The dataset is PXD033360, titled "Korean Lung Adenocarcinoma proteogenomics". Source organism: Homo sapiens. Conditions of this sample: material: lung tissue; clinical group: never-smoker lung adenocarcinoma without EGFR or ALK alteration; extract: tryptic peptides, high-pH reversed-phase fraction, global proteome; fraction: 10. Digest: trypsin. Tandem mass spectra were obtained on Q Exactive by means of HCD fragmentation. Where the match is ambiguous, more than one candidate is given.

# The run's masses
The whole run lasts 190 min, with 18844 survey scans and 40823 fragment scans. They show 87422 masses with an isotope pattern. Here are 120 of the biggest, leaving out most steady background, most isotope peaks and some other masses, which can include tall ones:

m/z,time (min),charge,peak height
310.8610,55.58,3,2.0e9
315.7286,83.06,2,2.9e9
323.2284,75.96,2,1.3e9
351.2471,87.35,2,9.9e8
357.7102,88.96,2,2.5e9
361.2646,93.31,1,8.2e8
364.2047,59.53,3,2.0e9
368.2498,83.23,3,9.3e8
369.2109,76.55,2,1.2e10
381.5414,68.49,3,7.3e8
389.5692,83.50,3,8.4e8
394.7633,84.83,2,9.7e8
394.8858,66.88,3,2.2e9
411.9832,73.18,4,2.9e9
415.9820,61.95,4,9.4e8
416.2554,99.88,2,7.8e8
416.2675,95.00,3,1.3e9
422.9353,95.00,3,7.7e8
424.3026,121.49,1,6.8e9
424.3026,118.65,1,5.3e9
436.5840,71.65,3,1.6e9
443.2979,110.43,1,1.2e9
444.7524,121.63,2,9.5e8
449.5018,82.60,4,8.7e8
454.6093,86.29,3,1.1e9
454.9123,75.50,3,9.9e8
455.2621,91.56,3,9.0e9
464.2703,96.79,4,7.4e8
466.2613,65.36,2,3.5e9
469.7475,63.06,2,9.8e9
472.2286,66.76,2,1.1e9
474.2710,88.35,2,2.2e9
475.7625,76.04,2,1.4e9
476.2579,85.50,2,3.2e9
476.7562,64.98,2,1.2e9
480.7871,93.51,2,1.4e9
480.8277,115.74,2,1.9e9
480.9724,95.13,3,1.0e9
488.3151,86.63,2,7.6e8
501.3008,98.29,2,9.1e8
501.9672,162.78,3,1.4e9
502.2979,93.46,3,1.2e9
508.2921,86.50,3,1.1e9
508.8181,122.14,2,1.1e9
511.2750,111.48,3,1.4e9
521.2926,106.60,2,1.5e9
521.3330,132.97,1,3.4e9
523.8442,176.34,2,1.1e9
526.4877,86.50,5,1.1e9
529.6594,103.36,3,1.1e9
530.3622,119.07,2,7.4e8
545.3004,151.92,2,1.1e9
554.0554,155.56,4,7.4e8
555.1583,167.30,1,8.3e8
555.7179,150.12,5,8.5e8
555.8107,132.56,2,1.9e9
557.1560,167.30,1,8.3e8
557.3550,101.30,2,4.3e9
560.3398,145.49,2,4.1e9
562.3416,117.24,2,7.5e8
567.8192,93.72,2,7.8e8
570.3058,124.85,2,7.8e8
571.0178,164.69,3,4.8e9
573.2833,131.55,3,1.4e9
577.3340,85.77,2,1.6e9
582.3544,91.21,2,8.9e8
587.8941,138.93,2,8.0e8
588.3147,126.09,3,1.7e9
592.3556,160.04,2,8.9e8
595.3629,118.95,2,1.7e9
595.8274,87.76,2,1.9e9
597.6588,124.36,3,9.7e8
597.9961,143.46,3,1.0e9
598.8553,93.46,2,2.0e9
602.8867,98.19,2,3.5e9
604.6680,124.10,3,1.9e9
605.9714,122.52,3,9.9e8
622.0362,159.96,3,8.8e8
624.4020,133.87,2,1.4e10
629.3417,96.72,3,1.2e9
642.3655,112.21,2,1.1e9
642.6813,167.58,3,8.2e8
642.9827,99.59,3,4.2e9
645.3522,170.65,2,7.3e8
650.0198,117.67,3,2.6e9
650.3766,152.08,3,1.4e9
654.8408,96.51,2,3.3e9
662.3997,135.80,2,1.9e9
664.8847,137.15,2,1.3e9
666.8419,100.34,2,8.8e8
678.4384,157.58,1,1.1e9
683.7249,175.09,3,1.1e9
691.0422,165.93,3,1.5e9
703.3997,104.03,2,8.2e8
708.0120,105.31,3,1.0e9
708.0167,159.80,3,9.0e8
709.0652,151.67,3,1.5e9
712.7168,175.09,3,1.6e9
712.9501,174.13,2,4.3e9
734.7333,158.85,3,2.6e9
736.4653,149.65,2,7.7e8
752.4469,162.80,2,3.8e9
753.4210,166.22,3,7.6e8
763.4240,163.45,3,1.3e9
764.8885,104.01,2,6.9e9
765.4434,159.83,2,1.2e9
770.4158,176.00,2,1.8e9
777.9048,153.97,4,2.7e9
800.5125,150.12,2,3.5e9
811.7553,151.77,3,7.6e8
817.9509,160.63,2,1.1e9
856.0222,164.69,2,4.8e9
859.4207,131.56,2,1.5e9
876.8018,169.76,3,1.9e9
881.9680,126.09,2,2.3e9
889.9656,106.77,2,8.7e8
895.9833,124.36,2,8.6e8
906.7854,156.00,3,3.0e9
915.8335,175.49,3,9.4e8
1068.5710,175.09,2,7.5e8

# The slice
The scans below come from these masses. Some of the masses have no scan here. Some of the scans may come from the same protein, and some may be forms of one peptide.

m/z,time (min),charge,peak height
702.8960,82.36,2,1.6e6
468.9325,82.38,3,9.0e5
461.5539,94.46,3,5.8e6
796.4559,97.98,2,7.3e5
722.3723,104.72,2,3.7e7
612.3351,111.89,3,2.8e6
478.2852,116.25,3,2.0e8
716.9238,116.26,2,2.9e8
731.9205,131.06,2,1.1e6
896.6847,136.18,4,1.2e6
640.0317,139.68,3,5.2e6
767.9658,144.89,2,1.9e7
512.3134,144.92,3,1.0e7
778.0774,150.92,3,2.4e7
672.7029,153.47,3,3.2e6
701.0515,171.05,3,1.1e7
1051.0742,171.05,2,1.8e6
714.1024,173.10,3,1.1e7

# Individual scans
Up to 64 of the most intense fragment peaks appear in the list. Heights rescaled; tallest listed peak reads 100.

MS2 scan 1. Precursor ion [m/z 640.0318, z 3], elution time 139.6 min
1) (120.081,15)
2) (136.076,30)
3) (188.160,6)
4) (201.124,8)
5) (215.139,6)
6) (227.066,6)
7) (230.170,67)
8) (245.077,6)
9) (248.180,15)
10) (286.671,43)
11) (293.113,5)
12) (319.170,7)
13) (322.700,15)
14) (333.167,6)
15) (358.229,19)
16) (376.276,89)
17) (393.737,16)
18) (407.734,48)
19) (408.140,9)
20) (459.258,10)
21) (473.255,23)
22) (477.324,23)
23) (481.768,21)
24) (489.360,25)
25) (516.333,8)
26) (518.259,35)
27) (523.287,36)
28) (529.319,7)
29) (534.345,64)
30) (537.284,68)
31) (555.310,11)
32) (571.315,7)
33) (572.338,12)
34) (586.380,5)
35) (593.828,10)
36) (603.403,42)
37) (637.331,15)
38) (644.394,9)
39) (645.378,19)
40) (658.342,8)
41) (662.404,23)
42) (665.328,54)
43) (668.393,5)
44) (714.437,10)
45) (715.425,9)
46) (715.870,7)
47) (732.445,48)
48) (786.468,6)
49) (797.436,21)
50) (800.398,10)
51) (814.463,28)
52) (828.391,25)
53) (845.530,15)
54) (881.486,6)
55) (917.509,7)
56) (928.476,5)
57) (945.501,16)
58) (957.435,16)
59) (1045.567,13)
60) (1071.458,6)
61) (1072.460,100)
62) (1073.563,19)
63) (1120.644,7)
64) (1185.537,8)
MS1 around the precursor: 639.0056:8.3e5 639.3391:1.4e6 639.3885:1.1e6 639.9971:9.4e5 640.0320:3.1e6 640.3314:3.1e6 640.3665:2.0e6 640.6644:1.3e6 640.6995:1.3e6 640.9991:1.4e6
Candidates, best first:
  (tmt)-RADLEMQIENLK(tmt) - high, 99%
Source protein: Keratin, type I cytoskeletal 17 (KRT17, Q04695) (or a close relative), a common contaminant
Assignments: y1 at 376.276 | y2 at 489.360 | y3 at 603.403 | y4 at 732.445 | y5 at 845.530 | b3 at 572.338 | b3(2+) at 286.671 | b5 at 814.463 | b5(2+) at 407.734 | b6 at 945.501 | b6(2+) at 473.255 | b7 at 1073.563 | b7(2+) at 537.284 | b8(2+) at 593.828 | b9(2+) at 658.342 | y3-NH3 at 586.380 | y4-H2O at 714.437 | y4-NH3 at 715.425 | b3-NH3 at 555.310 | b4-NH3 at 668.393 | b5-NH3 at 797.436 | b6-NH3 at 928.476 | a5 at 786.468 | a6 at 917.509 | a7 at 1045.567 | cleaved tag at 230.170

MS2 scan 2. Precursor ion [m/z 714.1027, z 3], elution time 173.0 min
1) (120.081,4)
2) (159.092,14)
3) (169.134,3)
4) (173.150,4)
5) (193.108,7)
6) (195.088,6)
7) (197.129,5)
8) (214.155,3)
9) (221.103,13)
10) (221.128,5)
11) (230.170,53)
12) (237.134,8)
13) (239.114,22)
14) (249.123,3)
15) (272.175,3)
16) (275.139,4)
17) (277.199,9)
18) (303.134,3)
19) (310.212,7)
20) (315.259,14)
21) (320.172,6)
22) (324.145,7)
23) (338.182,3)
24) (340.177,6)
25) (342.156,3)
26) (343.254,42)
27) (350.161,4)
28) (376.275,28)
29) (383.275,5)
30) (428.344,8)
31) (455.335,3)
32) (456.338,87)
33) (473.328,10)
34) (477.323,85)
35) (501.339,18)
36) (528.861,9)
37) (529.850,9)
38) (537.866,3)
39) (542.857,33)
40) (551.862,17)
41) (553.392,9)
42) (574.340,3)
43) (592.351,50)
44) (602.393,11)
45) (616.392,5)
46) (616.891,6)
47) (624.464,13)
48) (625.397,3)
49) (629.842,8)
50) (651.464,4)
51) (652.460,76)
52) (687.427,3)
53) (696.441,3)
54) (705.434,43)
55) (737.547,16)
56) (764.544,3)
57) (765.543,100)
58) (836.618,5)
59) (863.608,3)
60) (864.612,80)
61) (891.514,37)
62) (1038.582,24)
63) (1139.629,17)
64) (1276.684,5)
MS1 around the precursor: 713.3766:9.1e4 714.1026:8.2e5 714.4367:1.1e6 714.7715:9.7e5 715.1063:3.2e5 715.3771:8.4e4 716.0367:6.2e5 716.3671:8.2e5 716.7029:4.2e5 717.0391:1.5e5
Candidates, best first:
  (tmt)-LLPVLVHTFWIDTK(tmt) - high, 99%
Source protein: Metaxin-1 (MTX1, Q13505)
Assignments: y1 at 376.275 | y2 at 477.323 | y3 at 592.351 | y4 at 705.434 | y5 at 891.514 | y6 at 1038.582 | y7 at 1139.629 | y8 at 1276.684 | b1 at 343.254 | b2 at 456.338 | b3 at 553.392 | b4 at 652.460 | b5 at 765.543 | b6 at 864.612 | b7(2+) at 501.339 | b8(2+) at 551.862 | b9(2+) at 625.397 | y3-H2O at 574.340 | y4-H2O at 687.427 | y8-H2O(2+) at 629.842 | b8-H2O(2+) at 542.857 | b9-H2O(2+) at 616.392 | a1 at 315.259 | a2 at 428.344 | a4 at 624.464 | a5 at 737.547 | a6 at 836.618 | internal PV-CO at 169.134 | internal PV at 197.129 | internal HT-H2O at 221.103 | internal TF-CO at 221.128 | internal VH at 237.134 | internal HT at 239.114 | internal TF at 249.123 | internal LPV at 310.212 | internal VHT-H2O at 320.172 | internal VHT at 338.182 | Imm-F at 120.081 | Imm-W at 159.092 | cleaved tag at 230.170 | b9-H2O(2+) iso1 at 616.891

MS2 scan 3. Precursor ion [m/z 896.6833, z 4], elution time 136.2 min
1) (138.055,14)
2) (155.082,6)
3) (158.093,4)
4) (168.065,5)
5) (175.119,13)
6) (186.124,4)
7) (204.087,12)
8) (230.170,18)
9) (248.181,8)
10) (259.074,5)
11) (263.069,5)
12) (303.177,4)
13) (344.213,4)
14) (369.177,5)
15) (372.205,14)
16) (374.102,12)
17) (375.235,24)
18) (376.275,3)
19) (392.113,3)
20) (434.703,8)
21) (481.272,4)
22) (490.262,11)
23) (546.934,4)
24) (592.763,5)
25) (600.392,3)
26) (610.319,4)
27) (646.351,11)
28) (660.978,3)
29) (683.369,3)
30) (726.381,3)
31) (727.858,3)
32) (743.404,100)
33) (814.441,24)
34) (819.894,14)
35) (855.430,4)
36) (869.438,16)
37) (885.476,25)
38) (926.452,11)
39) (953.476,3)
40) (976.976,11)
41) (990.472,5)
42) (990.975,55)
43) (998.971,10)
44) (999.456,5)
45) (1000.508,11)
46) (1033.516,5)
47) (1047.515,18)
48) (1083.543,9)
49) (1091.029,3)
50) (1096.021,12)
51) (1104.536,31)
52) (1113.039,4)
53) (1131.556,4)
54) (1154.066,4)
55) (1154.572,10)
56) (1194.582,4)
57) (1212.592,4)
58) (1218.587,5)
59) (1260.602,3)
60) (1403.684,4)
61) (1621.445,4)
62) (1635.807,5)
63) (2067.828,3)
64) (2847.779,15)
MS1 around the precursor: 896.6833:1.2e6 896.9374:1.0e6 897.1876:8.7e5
Candidates, best first:
  (tmt)-NHEEEMNALRGQVGGEINVEM(ox)DAAPGVDLSR via the M+1 peak - high, 99%
Source protein: Keratin, type I cytoskeletal 17 (KRT17, Q04695) (or a close relative), a common contaminant
Assignments: y1 at 175.119 | y3 at 375.235 | y4 at 490.262 | y6 at 646.351 | y7 at 743.404 | y7(2+) at 372.205 | y8 at 814.441 | y9 at 885.476 | y10 at 1000.508 | b1 at 344.213 | b2 at 481.272 | b3 at 610.319 | b5(2+) at 434.703 | b8(2+) at 592.763 | b12(2+) at 819.894 | b12(3+) at 546.934 | b13(2+) at 869.438 | b15(2+) at 926.452 | b16(2+) at 990.975 | b16(3+) at 660.978 | b17(2+) at 1047.515 | b18(2+) at 1104.536 | b19(2+) at 1154.066 | b20(2+) at 1218.587 | y1-NH3 at 158.093 | y7-NH3 at 726.381 | y11-CH4SO at 1083.543 | y12-CH4SO at 1212.592 | b18-NH3(2+) at 1096.021 | internal PG at 155.082 | internal M(ox)D at 263.069 | internal PGVD at 369.177 | internal EM(ox)D-H2O at 374.102 | internal EM(ox)D at 392.113 | cleaved tag at 230.170 | b19(2+) iso1 at 1154.572

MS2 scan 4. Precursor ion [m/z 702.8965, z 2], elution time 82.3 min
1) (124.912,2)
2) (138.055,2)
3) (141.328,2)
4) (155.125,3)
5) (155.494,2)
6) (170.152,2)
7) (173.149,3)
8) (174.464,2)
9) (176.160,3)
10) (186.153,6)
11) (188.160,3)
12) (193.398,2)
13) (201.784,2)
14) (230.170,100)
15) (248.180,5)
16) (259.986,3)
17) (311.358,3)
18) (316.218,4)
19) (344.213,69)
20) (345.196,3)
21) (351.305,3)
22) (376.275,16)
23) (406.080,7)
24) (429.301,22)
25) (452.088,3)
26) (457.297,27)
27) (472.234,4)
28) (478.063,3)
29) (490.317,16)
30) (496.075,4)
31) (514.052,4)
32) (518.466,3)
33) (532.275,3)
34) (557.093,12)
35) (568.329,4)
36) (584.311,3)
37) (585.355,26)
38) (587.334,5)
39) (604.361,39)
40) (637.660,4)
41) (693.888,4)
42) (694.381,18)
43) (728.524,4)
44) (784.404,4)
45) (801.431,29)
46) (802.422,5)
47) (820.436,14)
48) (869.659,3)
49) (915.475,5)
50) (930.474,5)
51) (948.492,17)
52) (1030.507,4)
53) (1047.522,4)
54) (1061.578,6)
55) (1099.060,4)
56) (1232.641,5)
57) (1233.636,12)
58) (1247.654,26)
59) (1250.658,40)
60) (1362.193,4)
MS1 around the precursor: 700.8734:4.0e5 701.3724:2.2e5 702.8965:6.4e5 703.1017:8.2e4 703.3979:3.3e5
Candidates, best first:
  (tmt)-NIQTDNNK(tmt) - high, 99%
Source protein: Plakophilin-2 (PKP2, Q99959)
Assignments: y1 at 376.275 | y2 at 490.317 | y3 at 604.361 | y5 at 820.436 | y6 at 948.492 | y7 at 1061.578 | b1 at 344.213 | b2 at 457.297 | b3 at 585.355 | b5 at 801.431 | b6 at 915.475 | y3-NH3 at 587.334 | y5-H2O at 802.422 | b3-NH3 at 568.329 | b5-NH3 at 784.404 | a1 at 316.218 | a2 at 429.301 | p-H2O(2+) at 693.888 | p-NH3(2+) at 694.381 | cleaved tag at 230.170

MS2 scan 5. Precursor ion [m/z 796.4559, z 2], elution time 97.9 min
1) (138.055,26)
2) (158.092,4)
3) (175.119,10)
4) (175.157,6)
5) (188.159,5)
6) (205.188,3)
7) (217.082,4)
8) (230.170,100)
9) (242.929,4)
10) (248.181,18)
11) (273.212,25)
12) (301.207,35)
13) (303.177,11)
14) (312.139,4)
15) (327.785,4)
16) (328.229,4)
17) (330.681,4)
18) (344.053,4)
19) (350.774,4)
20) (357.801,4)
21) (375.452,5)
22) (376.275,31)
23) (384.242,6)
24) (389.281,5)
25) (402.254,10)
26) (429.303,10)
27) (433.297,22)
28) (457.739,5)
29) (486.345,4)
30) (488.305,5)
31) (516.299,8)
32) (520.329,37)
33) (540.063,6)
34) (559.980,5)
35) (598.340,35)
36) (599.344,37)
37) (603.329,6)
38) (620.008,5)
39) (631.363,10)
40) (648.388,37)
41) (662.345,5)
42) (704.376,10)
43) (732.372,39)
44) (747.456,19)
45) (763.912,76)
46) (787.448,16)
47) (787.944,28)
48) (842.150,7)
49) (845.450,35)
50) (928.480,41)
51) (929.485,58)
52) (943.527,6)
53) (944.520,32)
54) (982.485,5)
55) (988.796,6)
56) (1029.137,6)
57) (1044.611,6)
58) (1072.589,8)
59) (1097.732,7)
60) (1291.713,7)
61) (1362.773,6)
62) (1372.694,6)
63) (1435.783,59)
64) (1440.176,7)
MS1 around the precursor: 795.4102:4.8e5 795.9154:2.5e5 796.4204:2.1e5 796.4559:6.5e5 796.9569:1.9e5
Candidates, best first:
  (tmt)-ATNSELVQSGK(tmt) - high, 99%
Source protein: Keratin, type I cytoskeletal 17 (KRT17, Q04695) (or a close relative), a common contaminant
Assignments: y1 at 376.275 | y2 at 433.297 | y3 at 520.329 | y4 at 648.388 | y5 at 747.456 | y10 at 1291.713 | b1 at 301.207 | b2 at 402.254 | b3 at 516.299 | b4 at 603.329 | b5 at 732.372 | b6 at 845.450 | b7 at 944.520 | b8 at 1072.589 | y4-NH3 at 631.363 | b2-H2O at 384.242 | a1 at 273.212 | a3 at 488.305 | a5 at 704.376 | p-H2O(2+) at 787.448 | p-NH3(2+) at 787.944 | cleaved tag at 230.170

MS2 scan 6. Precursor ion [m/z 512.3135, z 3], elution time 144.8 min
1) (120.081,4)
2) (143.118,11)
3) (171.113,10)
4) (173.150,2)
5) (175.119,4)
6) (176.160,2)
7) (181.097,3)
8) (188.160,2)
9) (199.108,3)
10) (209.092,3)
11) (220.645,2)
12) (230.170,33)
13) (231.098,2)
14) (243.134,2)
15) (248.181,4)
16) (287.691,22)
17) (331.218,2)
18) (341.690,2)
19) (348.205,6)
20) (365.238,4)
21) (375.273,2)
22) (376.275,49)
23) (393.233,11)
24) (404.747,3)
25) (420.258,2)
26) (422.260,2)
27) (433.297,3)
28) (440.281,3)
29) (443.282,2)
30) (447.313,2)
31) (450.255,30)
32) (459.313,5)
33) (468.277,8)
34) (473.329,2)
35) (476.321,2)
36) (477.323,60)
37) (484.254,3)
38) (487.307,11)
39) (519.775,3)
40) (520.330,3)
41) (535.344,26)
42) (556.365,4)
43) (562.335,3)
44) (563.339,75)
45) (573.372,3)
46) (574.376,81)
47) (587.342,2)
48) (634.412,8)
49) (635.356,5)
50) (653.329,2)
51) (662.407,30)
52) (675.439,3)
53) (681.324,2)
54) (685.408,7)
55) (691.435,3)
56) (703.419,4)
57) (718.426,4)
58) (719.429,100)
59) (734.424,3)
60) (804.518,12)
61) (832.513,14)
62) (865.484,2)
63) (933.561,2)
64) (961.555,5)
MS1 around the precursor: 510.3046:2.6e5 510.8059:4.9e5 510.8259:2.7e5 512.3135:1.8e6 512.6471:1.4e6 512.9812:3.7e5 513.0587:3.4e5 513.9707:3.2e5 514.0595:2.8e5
Candidates, best first:
  (tmt)-YGLVGLEPTK(tmt) - high, 99%
Source protein: SPRY domain-containing protein 4 (SPRYD4, Q8WW59)
Assignments: y1 at 376.275 | y2 at 477.323 | y3 at 574.376 | y3(2+) at 287.691 | y4 at 703.419 | b1 at 393.233 | b2 at 450.255 | b3 at 563.339 | b4 at 662.407 | b5 at 719.429 | b6 at 832.513 | b7 at 961.555 | y2-H2O at 459.313 | y3-H2O at 556.365 | y4-H2O at 685.408 | a1 at 365.238 | a2 at 422.260 | a3 at 535.344 | a4 at 634.412 | a5 at 691.435 | a6 at 804.518 | a7 at 933.561 | internal GL-CO at 143.118 | internal GL at 171.113 | internal PT-H2O at 181.097 | internal PT at 199.108 | internal LE at 243.134 | cleaved tag at 230.170

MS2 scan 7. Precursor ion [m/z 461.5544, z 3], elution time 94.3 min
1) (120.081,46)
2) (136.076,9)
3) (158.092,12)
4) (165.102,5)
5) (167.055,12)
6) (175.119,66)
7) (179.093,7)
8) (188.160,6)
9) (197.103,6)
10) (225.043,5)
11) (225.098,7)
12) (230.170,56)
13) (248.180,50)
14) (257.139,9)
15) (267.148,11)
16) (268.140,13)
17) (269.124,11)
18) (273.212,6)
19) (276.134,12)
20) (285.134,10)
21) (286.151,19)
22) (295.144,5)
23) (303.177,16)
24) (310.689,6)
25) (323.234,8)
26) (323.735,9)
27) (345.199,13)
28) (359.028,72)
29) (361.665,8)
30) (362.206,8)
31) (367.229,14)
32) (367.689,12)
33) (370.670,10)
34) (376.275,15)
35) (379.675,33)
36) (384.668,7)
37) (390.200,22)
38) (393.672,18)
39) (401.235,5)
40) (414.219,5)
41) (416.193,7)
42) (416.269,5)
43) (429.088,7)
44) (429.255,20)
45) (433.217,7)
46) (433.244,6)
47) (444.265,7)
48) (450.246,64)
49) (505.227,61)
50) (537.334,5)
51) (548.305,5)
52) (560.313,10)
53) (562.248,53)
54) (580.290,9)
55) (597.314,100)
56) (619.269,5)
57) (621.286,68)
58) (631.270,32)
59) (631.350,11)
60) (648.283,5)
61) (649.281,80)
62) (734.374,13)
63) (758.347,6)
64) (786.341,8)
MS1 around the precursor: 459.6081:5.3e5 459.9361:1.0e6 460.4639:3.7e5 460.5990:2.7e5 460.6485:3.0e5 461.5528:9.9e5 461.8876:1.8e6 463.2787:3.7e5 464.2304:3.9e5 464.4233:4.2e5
Candidates, best first:
  (tmt)-C(cam)DGSHFFQR - high, 99%
Source protein: CDGSH iron-sulfur domain-containing protein 3, mitochondrial (CISD3, P0C7P0)
Assignments: y1 at 175.119 | y2 at 303.177 | y3 at 450.246 | y4 at 597.314 | y5 at 734.374 | y5(2+) at 367.689 | b1 at 390.200 | b2 at 505.227 | b3 at 562.248 | b4 at 649.281 | b5 at 786.341 | b5(2+) at 393.672 | y1-NH3 at 158.092 | y2-NH3 at 286.151 | y3-NH3 at 433.217 | y4-NH3 at 580.290 | b4-H2O at 631.270 | b5-H2O(2+) at 384.668 | a1 at 362.206 | a4 at 621.286 | a5 at 758.347 | internal SH-CO at 197.103 | internal SH at 225.098 | internal HF-CO at 257.139 | internal FF-CO at 267.148 | internal FQ at 276.134 | internal HF at 285.134 | internal FF at 295.144 | Imm-F at 120.081 | cleaved tag at 230.170

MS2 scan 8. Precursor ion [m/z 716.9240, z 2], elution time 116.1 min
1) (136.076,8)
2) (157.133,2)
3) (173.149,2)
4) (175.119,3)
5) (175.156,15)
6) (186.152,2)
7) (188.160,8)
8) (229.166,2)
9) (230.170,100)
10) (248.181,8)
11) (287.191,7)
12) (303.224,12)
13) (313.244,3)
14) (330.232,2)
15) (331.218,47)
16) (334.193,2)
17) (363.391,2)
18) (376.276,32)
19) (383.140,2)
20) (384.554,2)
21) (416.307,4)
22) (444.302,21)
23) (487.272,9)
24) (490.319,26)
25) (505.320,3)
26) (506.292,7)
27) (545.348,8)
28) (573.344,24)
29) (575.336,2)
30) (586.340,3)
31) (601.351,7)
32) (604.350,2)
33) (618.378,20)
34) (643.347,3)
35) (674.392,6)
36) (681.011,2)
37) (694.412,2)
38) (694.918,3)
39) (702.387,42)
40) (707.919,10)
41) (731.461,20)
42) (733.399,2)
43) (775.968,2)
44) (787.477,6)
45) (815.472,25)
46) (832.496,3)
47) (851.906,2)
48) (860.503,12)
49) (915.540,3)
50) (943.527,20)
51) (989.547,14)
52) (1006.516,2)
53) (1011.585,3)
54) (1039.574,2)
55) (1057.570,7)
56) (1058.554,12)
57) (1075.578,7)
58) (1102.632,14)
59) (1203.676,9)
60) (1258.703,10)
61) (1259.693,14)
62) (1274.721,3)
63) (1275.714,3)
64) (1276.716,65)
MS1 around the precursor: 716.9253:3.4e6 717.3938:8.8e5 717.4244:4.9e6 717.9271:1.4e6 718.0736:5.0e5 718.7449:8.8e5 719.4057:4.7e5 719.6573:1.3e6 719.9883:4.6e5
Candidates, best first:
  (tmt)-TIEELQNK(tmt) - high, 99%
Source protein: Keratin, type I cytoskeletal 17 (KRT17, Q04695) (or a close relative), a common contaminant
Assignments: y1 at 376.276 | y2 at 490.319 | y3 at 618.378 | y4 at 731.461 | y5 at 860.503 | y6 at 989.547 | y7 at 1102.632 | b1 at 331.218 | b2 at 444.302 | b3 at 573.344 | b4 at 702.387 | b5 at 815.472 | b6 at 943.527 | b7 at 1057.570 | y3-NH3 at 601.351 | a1 at 303.224 | a2 at 416.307 | a3 at 545.348 | a4 at 674.392 | a5 at 787.477 | a6 at 915.540 | p-H2O(2+) at 707.919 | cleaved tag at 230.170

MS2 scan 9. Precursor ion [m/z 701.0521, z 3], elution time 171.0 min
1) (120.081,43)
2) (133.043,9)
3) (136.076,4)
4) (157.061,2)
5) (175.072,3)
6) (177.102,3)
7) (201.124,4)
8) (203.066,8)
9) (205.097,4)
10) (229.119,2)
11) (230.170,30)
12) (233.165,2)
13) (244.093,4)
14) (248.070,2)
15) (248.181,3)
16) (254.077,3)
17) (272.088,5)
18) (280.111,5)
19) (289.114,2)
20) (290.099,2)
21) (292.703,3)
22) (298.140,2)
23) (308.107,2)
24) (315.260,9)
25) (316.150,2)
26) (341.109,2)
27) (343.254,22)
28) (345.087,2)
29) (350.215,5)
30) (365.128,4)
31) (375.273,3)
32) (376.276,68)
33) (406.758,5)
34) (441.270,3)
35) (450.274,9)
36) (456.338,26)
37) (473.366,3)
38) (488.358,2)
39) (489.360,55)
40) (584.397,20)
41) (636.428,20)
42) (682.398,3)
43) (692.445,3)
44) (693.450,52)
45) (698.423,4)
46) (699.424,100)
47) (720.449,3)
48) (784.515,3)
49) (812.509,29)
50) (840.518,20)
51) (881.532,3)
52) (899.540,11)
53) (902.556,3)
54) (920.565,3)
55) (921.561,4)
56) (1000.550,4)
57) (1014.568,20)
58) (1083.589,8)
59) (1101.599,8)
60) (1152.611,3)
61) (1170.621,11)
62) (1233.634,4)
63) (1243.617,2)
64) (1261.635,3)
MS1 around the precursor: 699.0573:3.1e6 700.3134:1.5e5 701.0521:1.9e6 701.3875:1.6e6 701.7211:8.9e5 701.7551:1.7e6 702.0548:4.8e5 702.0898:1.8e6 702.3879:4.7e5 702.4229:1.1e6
Candidates, best first:
  (tmt)-IIQDLSDSC(cam)FGFLK(tmt) - high, 99%
Source protein: Conserved oligomeric Golgi complex subunit 2 (COG2, Q14746)
Assignments: y1 at 376.276 | y2 at 489.360 | y3 at 636.428 | y4 at 693.450 | y5 at 840.518 | y6 at 1000.550 | b1 at 343.254 | b2 at 456.338 | b3 at 584.397 | b4 at 699.424 | b5 at 812.509 | b6 at 899.540 | b7 at 1014.568 | b8 at 1101.599 | b9 at 1261.635 | b4-NH3 at 682.398 | b6-H2O at 881.532 | b8-H2O at 1083.589 | b9-H2O at 1243.617 | a1 at 315.260 | a5 at 784.515 | a9 at 1233.634 | internal SD-CO at 175.072 | internal FG-CO at 177.102 | internal LS at 201.124 | internal SD at 203.066 | internal FG at 205.097 | internal DL at 229.119 | internal QD at 244.093 | internal SC(cam) at 248.070 | internal SDS-H2O at 272.088 | internal C(cam)F-CO at 280.111 | internal SDS at 290.099 | internal DLS-H2O at 298.140 | internal C(cam)F at 308.107 | internal DLS at 316.150 | internal C(cam)FG at 365.128 | Imm-F at 120.081 | Imm-C(cam) at 133.043 | cleaved tag at 230.170

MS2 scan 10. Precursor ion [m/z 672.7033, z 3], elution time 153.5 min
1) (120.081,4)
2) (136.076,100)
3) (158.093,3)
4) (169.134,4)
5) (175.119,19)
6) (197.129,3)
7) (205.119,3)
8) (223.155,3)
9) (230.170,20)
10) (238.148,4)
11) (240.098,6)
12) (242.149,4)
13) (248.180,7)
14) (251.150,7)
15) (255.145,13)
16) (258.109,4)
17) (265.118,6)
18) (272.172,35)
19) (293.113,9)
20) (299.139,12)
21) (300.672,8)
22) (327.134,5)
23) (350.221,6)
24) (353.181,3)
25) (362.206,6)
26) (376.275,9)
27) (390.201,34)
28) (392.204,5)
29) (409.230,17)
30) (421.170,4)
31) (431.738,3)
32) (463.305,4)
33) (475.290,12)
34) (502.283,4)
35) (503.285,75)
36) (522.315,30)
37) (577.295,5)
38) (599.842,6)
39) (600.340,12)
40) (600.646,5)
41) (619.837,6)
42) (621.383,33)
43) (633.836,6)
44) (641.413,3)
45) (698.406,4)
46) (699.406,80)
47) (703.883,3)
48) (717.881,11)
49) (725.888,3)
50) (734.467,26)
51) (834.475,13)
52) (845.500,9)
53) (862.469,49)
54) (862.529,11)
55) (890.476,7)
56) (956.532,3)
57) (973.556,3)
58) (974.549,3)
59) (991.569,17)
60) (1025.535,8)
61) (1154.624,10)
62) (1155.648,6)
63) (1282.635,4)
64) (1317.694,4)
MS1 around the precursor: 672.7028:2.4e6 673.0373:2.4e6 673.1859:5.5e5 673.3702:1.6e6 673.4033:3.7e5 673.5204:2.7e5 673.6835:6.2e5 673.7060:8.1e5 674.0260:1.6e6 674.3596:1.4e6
Candidates, best first:
  (tmt)-C(cam)LPVYYEQLVLHPR - high, 99%
Source protein: Protein-tyrosine sulfotransferase 2 (TPST2, O60704)
Assignments: y1 at 175.119 | y2 at 272.172 | y3 at 409.230 | y3(2+) at 205.119 | y4 at 522.315 | y5 at 621.383 | y6 at 734.467 | y7 at 862.529 | y8 at 991.569 | y9 at 1154.624 | y10 at 1317.694 | b1 at 390.201 | b2 at 503.285 | b3 at 600.340 | b4 at 699.406 | b5 at 862.469 | b6 at 1025.535 | b8 at 1282.635 | y1-NH3 at 158.093 | y2-NH3 at 255.145 | y3-NH3 at 392.204 | y7-NH3 at 845.500 | y8-H2O at 973.556 | y8-NH3 at 974.549 | a1 at 362.206 | a2 at 475.290 | a5 at 834.475 | internal PV-CO at 169.134 | internal PV at 197.129 | internal LH-CO at 223.155 | internal EQ-H2O at 240.098 | internal QL at 242.149 | internal LH at 251.150 | internal EQ at 258.109 | internal YE-CO at 265.118 | internal YE at 293.113 | internal YY-CO at 299.139 | internal YY at 327.134 | internal VLH at 350.221 | internal YEQ at 421.170 | internal LVLH at 463.305 | Imm-Y at 136.076 | cleaved tag at 230.170

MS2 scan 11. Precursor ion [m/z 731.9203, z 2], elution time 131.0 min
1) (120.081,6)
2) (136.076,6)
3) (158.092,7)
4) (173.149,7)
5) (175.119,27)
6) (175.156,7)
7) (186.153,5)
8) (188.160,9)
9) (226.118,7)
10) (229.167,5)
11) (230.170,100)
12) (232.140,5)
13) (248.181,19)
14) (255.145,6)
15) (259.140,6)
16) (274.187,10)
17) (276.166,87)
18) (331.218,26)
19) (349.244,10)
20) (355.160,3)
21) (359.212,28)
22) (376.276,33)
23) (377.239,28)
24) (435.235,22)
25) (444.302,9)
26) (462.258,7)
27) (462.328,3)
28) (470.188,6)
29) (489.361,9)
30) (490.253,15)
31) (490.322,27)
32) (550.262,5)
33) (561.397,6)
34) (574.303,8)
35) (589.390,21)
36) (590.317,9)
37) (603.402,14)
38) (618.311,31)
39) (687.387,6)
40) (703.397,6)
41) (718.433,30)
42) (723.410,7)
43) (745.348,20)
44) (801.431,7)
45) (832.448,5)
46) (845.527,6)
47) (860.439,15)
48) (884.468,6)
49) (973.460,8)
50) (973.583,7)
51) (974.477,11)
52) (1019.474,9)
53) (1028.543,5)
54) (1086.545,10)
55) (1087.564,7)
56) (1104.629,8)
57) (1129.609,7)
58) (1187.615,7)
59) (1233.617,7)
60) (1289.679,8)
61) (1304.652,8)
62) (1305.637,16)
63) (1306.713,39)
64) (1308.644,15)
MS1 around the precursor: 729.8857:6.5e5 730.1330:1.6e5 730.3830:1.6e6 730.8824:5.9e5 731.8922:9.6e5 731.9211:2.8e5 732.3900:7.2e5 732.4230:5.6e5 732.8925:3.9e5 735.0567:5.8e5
Compared with scan 1, this peptide measures about 455.25 Da lighter. Shared peaks include scan 1's y1, y2, y3 and y5. Moved by the same mass: that scan's b5 to 359.212 (b1 here), b6 to 490.253 (b2 here), b7 to 618.311 (b3 here).
Candidates, best first:
  (tmt)-EMQIENLK(tmt) - high, 98%
Source protein: Keratin, type I cytoskeletal 17 (KRT17, Q04695) (or a close relative), a common contaminant
Assignments: y1 at 376.276 | y2 at 489.361 | y3 at 603.402 | y5 at 845.527 | y6 at 973.583 | y7 at 1104.629 | b1 at 359.212 | b2 at 490.253 | b3 at 618.311 | b5 at 860.439 | b6 at 974.477 | b7 at 1087.564 | a1 at 331.218 | a2 at 462.258 | a3 at 590.317 | a5 at 832.448 | p-NH3(2+) at 723.410 | cleaved tag at 230.170

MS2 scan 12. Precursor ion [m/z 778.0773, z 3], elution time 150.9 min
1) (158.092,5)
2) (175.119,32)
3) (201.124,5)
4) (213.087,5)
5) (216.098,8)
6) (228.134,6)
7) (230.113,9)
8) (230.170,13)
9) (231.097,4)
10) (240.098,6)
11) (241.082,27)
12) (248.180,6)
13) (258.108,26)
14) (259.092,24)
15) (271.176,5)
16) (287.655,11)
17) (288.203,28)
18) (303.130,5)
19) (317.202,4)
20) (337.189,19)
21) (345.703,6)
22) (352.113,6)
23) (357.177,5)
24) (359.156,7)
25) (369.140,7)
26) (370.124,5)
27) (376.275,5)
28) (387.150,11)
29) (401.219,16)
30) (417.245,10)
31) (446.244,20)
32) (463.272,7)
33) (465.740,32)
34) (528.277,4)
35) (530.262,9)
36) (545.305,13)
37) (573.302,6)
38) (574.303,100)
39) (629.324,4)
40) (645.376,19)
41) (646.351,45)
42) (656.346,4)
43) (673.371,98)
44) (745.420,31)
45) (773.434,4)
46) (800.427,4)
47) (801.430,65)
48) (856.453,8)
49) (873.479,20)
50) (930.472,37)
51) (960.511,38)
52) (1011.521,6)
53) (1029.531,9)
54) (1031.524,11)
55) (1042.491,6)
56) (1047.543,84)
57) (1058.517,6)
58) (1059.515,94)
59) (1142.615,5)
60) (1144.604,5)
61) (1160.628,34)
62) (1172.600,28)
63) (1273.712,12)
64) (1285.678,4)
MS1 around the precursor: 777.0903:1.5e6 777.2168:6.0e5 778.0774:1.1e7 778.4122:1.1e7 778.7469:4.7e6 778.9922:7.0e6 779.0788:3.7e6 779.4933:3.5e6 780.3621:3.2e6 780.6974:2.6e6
Candidates, best first:
  (tmt)-SEQVQEELLSSQVTQELR - high, 99%
Source protein: Apolipoprotein E (APOE, P02649)
Assignments: y1 at 175.119 | y2 at 288.203 | y3 at 417.245 | y4 at 545.305 | y5 at 646.351 | y6 at 745.420 | y7 at 873.479 | y8 at 960.511 | y9 at 1047.543 | y10 at 1160.628 | y11 at 1273.712 | b1 at 317.202 | b2 at 446.244 | b3 at 574.303 | b4 at 673.371 | b5 at 801.430 | b6 at 930.472 | b7 at 1059.515 | b8 at 1172.600 | b9 at 1285.678 | y1-NH3 at 158.092 | y2-NH3 at 271.176 | y4-NH3 at 528.277 | y5-NH3 at 629.324 | y7-NH3 at 856.453 | y9-H2O at 1029.531 | y10-H2O at 1142.615 | b4-NH3 at 656.346 | b7-NH3 at 1042.491 | a4 at 645.376 | a5 at 773.434 | a7 at 1031.524 | a8 at 1144.604 | internal LS at 201.124 | internal SQ at 216.098 | internal QV at 228.134 | internal TQ at 230.113 | internal EE-CO at 231.097 | internal EQ-H2O at 240.098 | internal EE-H2O at 241.082 | internal EQ at 258.108 | internal EE at 259.092 | internal SSQ at 303.130 | internal EQV at 357.177 | internal TQE at 359.156 | internal QEE-H2O at 369.140 | internal QEE at 387.150 | cleaved tag at 230.170

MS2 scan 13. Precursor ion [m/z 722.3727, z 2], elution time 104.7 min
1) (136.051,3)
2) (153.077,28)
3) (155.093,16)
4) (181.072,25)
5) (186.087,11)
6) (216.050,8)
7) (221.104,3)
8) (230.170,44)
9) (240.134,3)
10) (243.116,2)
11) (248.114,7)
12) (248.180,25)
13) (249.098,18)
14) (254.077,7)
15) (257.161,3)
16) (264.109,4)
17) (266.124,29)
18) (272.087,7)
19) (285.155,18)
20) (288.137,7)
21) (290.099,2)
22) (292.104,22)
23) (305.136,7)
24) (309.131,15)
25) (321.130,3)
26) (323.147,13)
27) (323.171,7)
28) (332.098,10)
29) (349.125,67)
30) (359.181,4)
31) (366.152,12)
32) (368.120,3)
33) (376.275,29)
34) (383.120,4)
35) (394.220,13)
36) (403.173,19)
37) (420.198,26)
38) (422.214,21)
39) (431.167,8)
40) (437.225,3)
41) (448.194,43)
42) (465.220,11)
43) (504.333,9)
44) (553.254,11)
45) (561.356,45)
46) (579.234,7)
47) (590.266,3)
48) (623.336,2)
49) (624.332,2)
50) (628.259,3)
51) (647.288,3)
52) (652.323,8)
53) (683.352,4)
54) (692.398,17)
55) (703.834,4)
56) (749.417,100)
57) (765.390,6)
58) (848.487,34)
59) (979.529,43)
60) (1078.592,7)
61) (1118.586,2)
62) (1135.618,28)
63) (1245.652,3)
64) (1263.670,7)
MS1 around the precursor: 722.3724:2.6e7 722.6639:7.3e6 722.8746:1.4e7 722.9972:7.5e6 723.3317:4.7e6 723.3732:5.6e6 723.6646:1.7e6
Candidates, best first: none found

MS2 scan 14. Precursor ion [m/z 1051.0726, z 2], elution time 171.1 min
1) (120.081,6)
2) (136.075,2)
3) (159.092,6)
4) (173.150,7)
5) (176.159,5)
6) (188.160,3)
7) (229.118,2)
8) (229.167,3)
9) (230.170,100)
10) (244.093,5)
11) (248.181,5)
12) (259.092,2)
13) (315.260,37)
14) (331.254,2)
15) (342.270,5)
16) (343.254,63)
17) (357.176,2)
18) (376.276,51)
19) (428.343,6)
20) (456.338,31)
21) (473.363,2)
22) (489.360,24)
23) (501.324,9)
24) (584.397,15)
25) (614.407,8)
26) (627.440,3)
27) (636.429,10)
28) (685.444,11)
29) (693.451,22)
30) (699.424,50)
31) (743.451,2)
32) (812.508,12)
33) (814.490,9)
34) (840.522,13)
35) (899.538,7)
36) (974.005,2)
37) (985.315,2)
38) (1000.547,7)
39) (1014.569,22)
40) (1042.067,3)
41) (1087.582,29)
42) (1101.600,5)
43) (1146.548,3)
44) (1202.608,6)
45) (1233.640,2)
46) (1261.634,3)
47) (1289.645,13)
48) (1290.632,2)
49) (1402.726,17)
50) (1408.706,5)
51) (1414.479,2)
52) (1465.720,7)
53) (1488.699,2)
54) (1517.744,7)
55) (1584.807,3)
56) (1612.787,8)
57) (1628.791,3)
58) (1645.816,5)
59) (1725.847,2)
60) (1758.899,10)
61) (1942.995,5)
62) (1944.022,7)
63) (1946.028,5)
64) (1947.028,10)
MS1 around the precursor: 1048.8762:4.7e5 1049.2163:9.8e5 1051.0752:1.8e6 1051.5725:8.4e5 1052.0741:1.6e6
Same neutral mass as scan 9, in a different charge state and at about the same time. Recurring here: scan 9's b8, b9, y1, y2, y3, y4, y5 and y6.
Candidates, best first:
  (tmt)-IIQDLSDSC(cam)FGFLK(tmt) - high, 99%
Source protein: Conserved oligomeric Golgi complex subunit 2 (COG2, Q14746)
Assignments: y1 at 376.276 | y2 at 489.360 | y3 at 636.429 | y4 at 693.451 | y5 at 840.522 | y6 at 1000.547 | y7 at 1087.582 | y8 at 1202.608 | y9 at 1289.645 | y10 at 1402.726 | y11 at 1517.744 | y12 at 1645.816 | y13 at 1758.899 | b1 at 343.254 | b2 at 456.338 | b3 at 584.397 | b4 at 699.424 | b5 at 812.508 | b6 at 899.538 | b7 at 1014.569 | b8 at 1101.600 | b9 at 1261.634 | b10 at 1408.706 | b11 at 1465.720 | b12 at 1612.787 | y12-NH3 at 1628.791 | a1 at 315.260 | a2 at 428.343 | a9 at 1233.640 | p-H2O(2+) at 1042.067 | internal DL at 229.118 | internal QD at 244.093 | internal IQD at 357.176 | Imm-F at 120.081 | cleaved tag at 230.170

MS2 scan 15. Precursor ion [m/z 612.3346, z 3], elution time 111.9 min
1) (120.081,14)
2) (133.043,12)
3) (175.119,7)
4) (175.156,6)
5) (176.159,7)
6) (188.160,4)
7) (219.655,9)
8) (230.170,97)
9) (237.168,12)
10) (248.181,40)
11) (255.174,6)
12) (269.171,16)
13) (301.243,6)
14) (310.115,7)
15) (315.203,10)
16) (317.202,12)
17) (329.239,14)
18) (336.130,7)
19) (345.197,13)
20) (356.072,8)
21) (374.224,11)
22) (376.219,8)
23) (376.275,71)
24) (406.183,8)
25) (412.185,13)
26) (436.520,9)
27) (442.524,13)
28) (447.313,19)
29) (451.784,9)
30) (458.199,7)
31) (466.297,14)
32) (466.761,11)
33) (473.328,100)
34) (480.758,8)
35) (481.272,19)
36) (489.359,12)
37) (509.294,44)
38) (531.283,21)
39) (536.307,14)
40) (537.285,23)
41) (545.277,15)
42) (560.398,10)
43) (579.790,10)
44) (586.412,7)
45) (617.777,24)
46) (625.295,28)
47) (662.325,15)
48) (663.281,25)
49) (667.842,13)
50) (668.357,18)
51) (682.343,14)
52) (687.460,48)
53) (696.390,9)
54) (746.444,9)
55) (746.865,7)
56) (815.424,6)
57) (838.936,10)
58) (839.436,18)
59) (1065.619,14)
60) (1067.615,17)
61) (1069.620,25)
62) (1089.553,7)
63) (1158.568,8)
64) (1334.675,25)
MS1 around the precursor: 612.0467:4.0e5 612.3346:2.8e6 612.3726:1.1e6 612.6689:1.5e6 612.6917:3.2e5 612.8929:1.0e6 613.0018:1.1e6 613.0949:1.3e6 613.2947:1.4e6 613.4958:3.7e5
Candidates, best first:
  (tmt)-DRPSFQEC(cam)LPK(tmt) - high, 99%
Source protein: Receptor-interacting serine/threonine-protein kinase 3 (RIPK3, Q9Y572)
Assignments: y1 at 376.275 | y2 at 473.328 | y2(2+) at 237.168 | y3 at 586.412 | y4 at 746.444 | b1 at 345.197 | b6(2+) at 480.758 | b7 at 1089.553 | b7(2+) at 545.277 | b8(2+) at 625.295 | b4-NH3 at 668.357 | b5-NH3 at 815.424 | a1 at 317.202 | Imm-F at 120.081 | Imm-C(cam) at 133.043 | cleaved tag at 230.170

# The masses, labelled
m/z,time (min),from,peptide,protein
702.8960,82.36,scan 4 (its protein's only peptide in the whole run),(tmt)-NIQTDNNK(tmt),PKP2 (rests on one peptide)
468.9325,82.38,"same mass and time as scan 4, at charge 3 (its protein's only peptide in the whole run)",(tmt)-NIQTDNNK(tmt),PKP2 (rests on one peptide)
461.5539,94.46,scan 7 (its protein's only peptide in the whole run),(tmt)-C(cam)DGSHFFQR,CISD3 (rests on one peptide)
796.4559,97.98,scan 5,(tmt)-ATNSELVQSGK(tmt),"KRT17 (or a close relative), a contaminant"
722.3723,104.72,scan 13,unlabelled,-
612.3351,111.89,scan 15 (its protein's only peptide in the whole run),(tmt)-DRPSFQEC(cam)LPK(tmt),RIPK3 (rests on one peptide)
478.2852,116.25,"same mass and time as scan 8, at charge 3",(tmt)-TIEELQNK(tmt),"KRT17 (or a close relative), a contaminant"
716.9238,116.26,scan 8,(tmt)-TIEELQNK(tmt),"KRT17 (or a close relative), a contaminant"
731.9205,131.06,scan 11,(tmt)-EMQIENLK(tmt),"KRT17 (or a close relative), a contaminant"
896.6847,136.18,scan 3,(tmt)-NHEEEMNALRGQVGGEINVEM(ox)DAAPGVDLSR via the M+1 peak,"KRT17 (or a close relative), a contaminant"
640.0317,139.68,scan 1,(tmt)-RADLEMQIENLK(tmt),"KRT17 (or a close relative), a contaminant"
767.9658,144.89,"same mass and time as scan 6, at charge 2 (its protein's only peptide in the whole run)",(tmt)-YGLVGLEPTK(tmt),SPRYD4 (rests on one peptide)
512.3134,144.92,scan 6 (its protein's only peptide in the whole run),(tmt)-YGLVGLEPTK(tmt),SPRYD4 (rests on one peptide)
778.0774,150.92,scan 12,(tmt)-SEQVQEELLSSQVTQELR,APOE
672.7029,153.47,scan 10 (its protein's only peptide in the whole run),(tmt)-C(cam)LPVYYEQLVLHPR,TPST2 (rests on one peptide)
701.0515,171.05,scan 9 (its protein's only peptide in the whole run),(tmt)-IIQDLSDSC(cam)FGFLK(tmt),COG2 (rests on one peptide)
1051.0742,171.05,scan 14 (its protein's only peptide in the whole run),(tmt)-IIQDLSDSC(cam)FGFLK(tmt),COG2 (rests on one peptide)
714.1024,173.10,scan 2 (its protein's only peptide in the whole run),(tmt)-LLPVLVHTFWIDTK(tmt),MTX1 (rests on one peptide)

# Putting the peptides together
- Scans 1, 3, 5, 8 and 11: 5 peptides of Keratin, type I cytoskeletal 17 (KRT17, Q04695), a common contaminant. These scans cover residues 137-144, 201-212, 221-251 and 287-297 of its 432 residues. 1 of the peptides could also come from a close relative.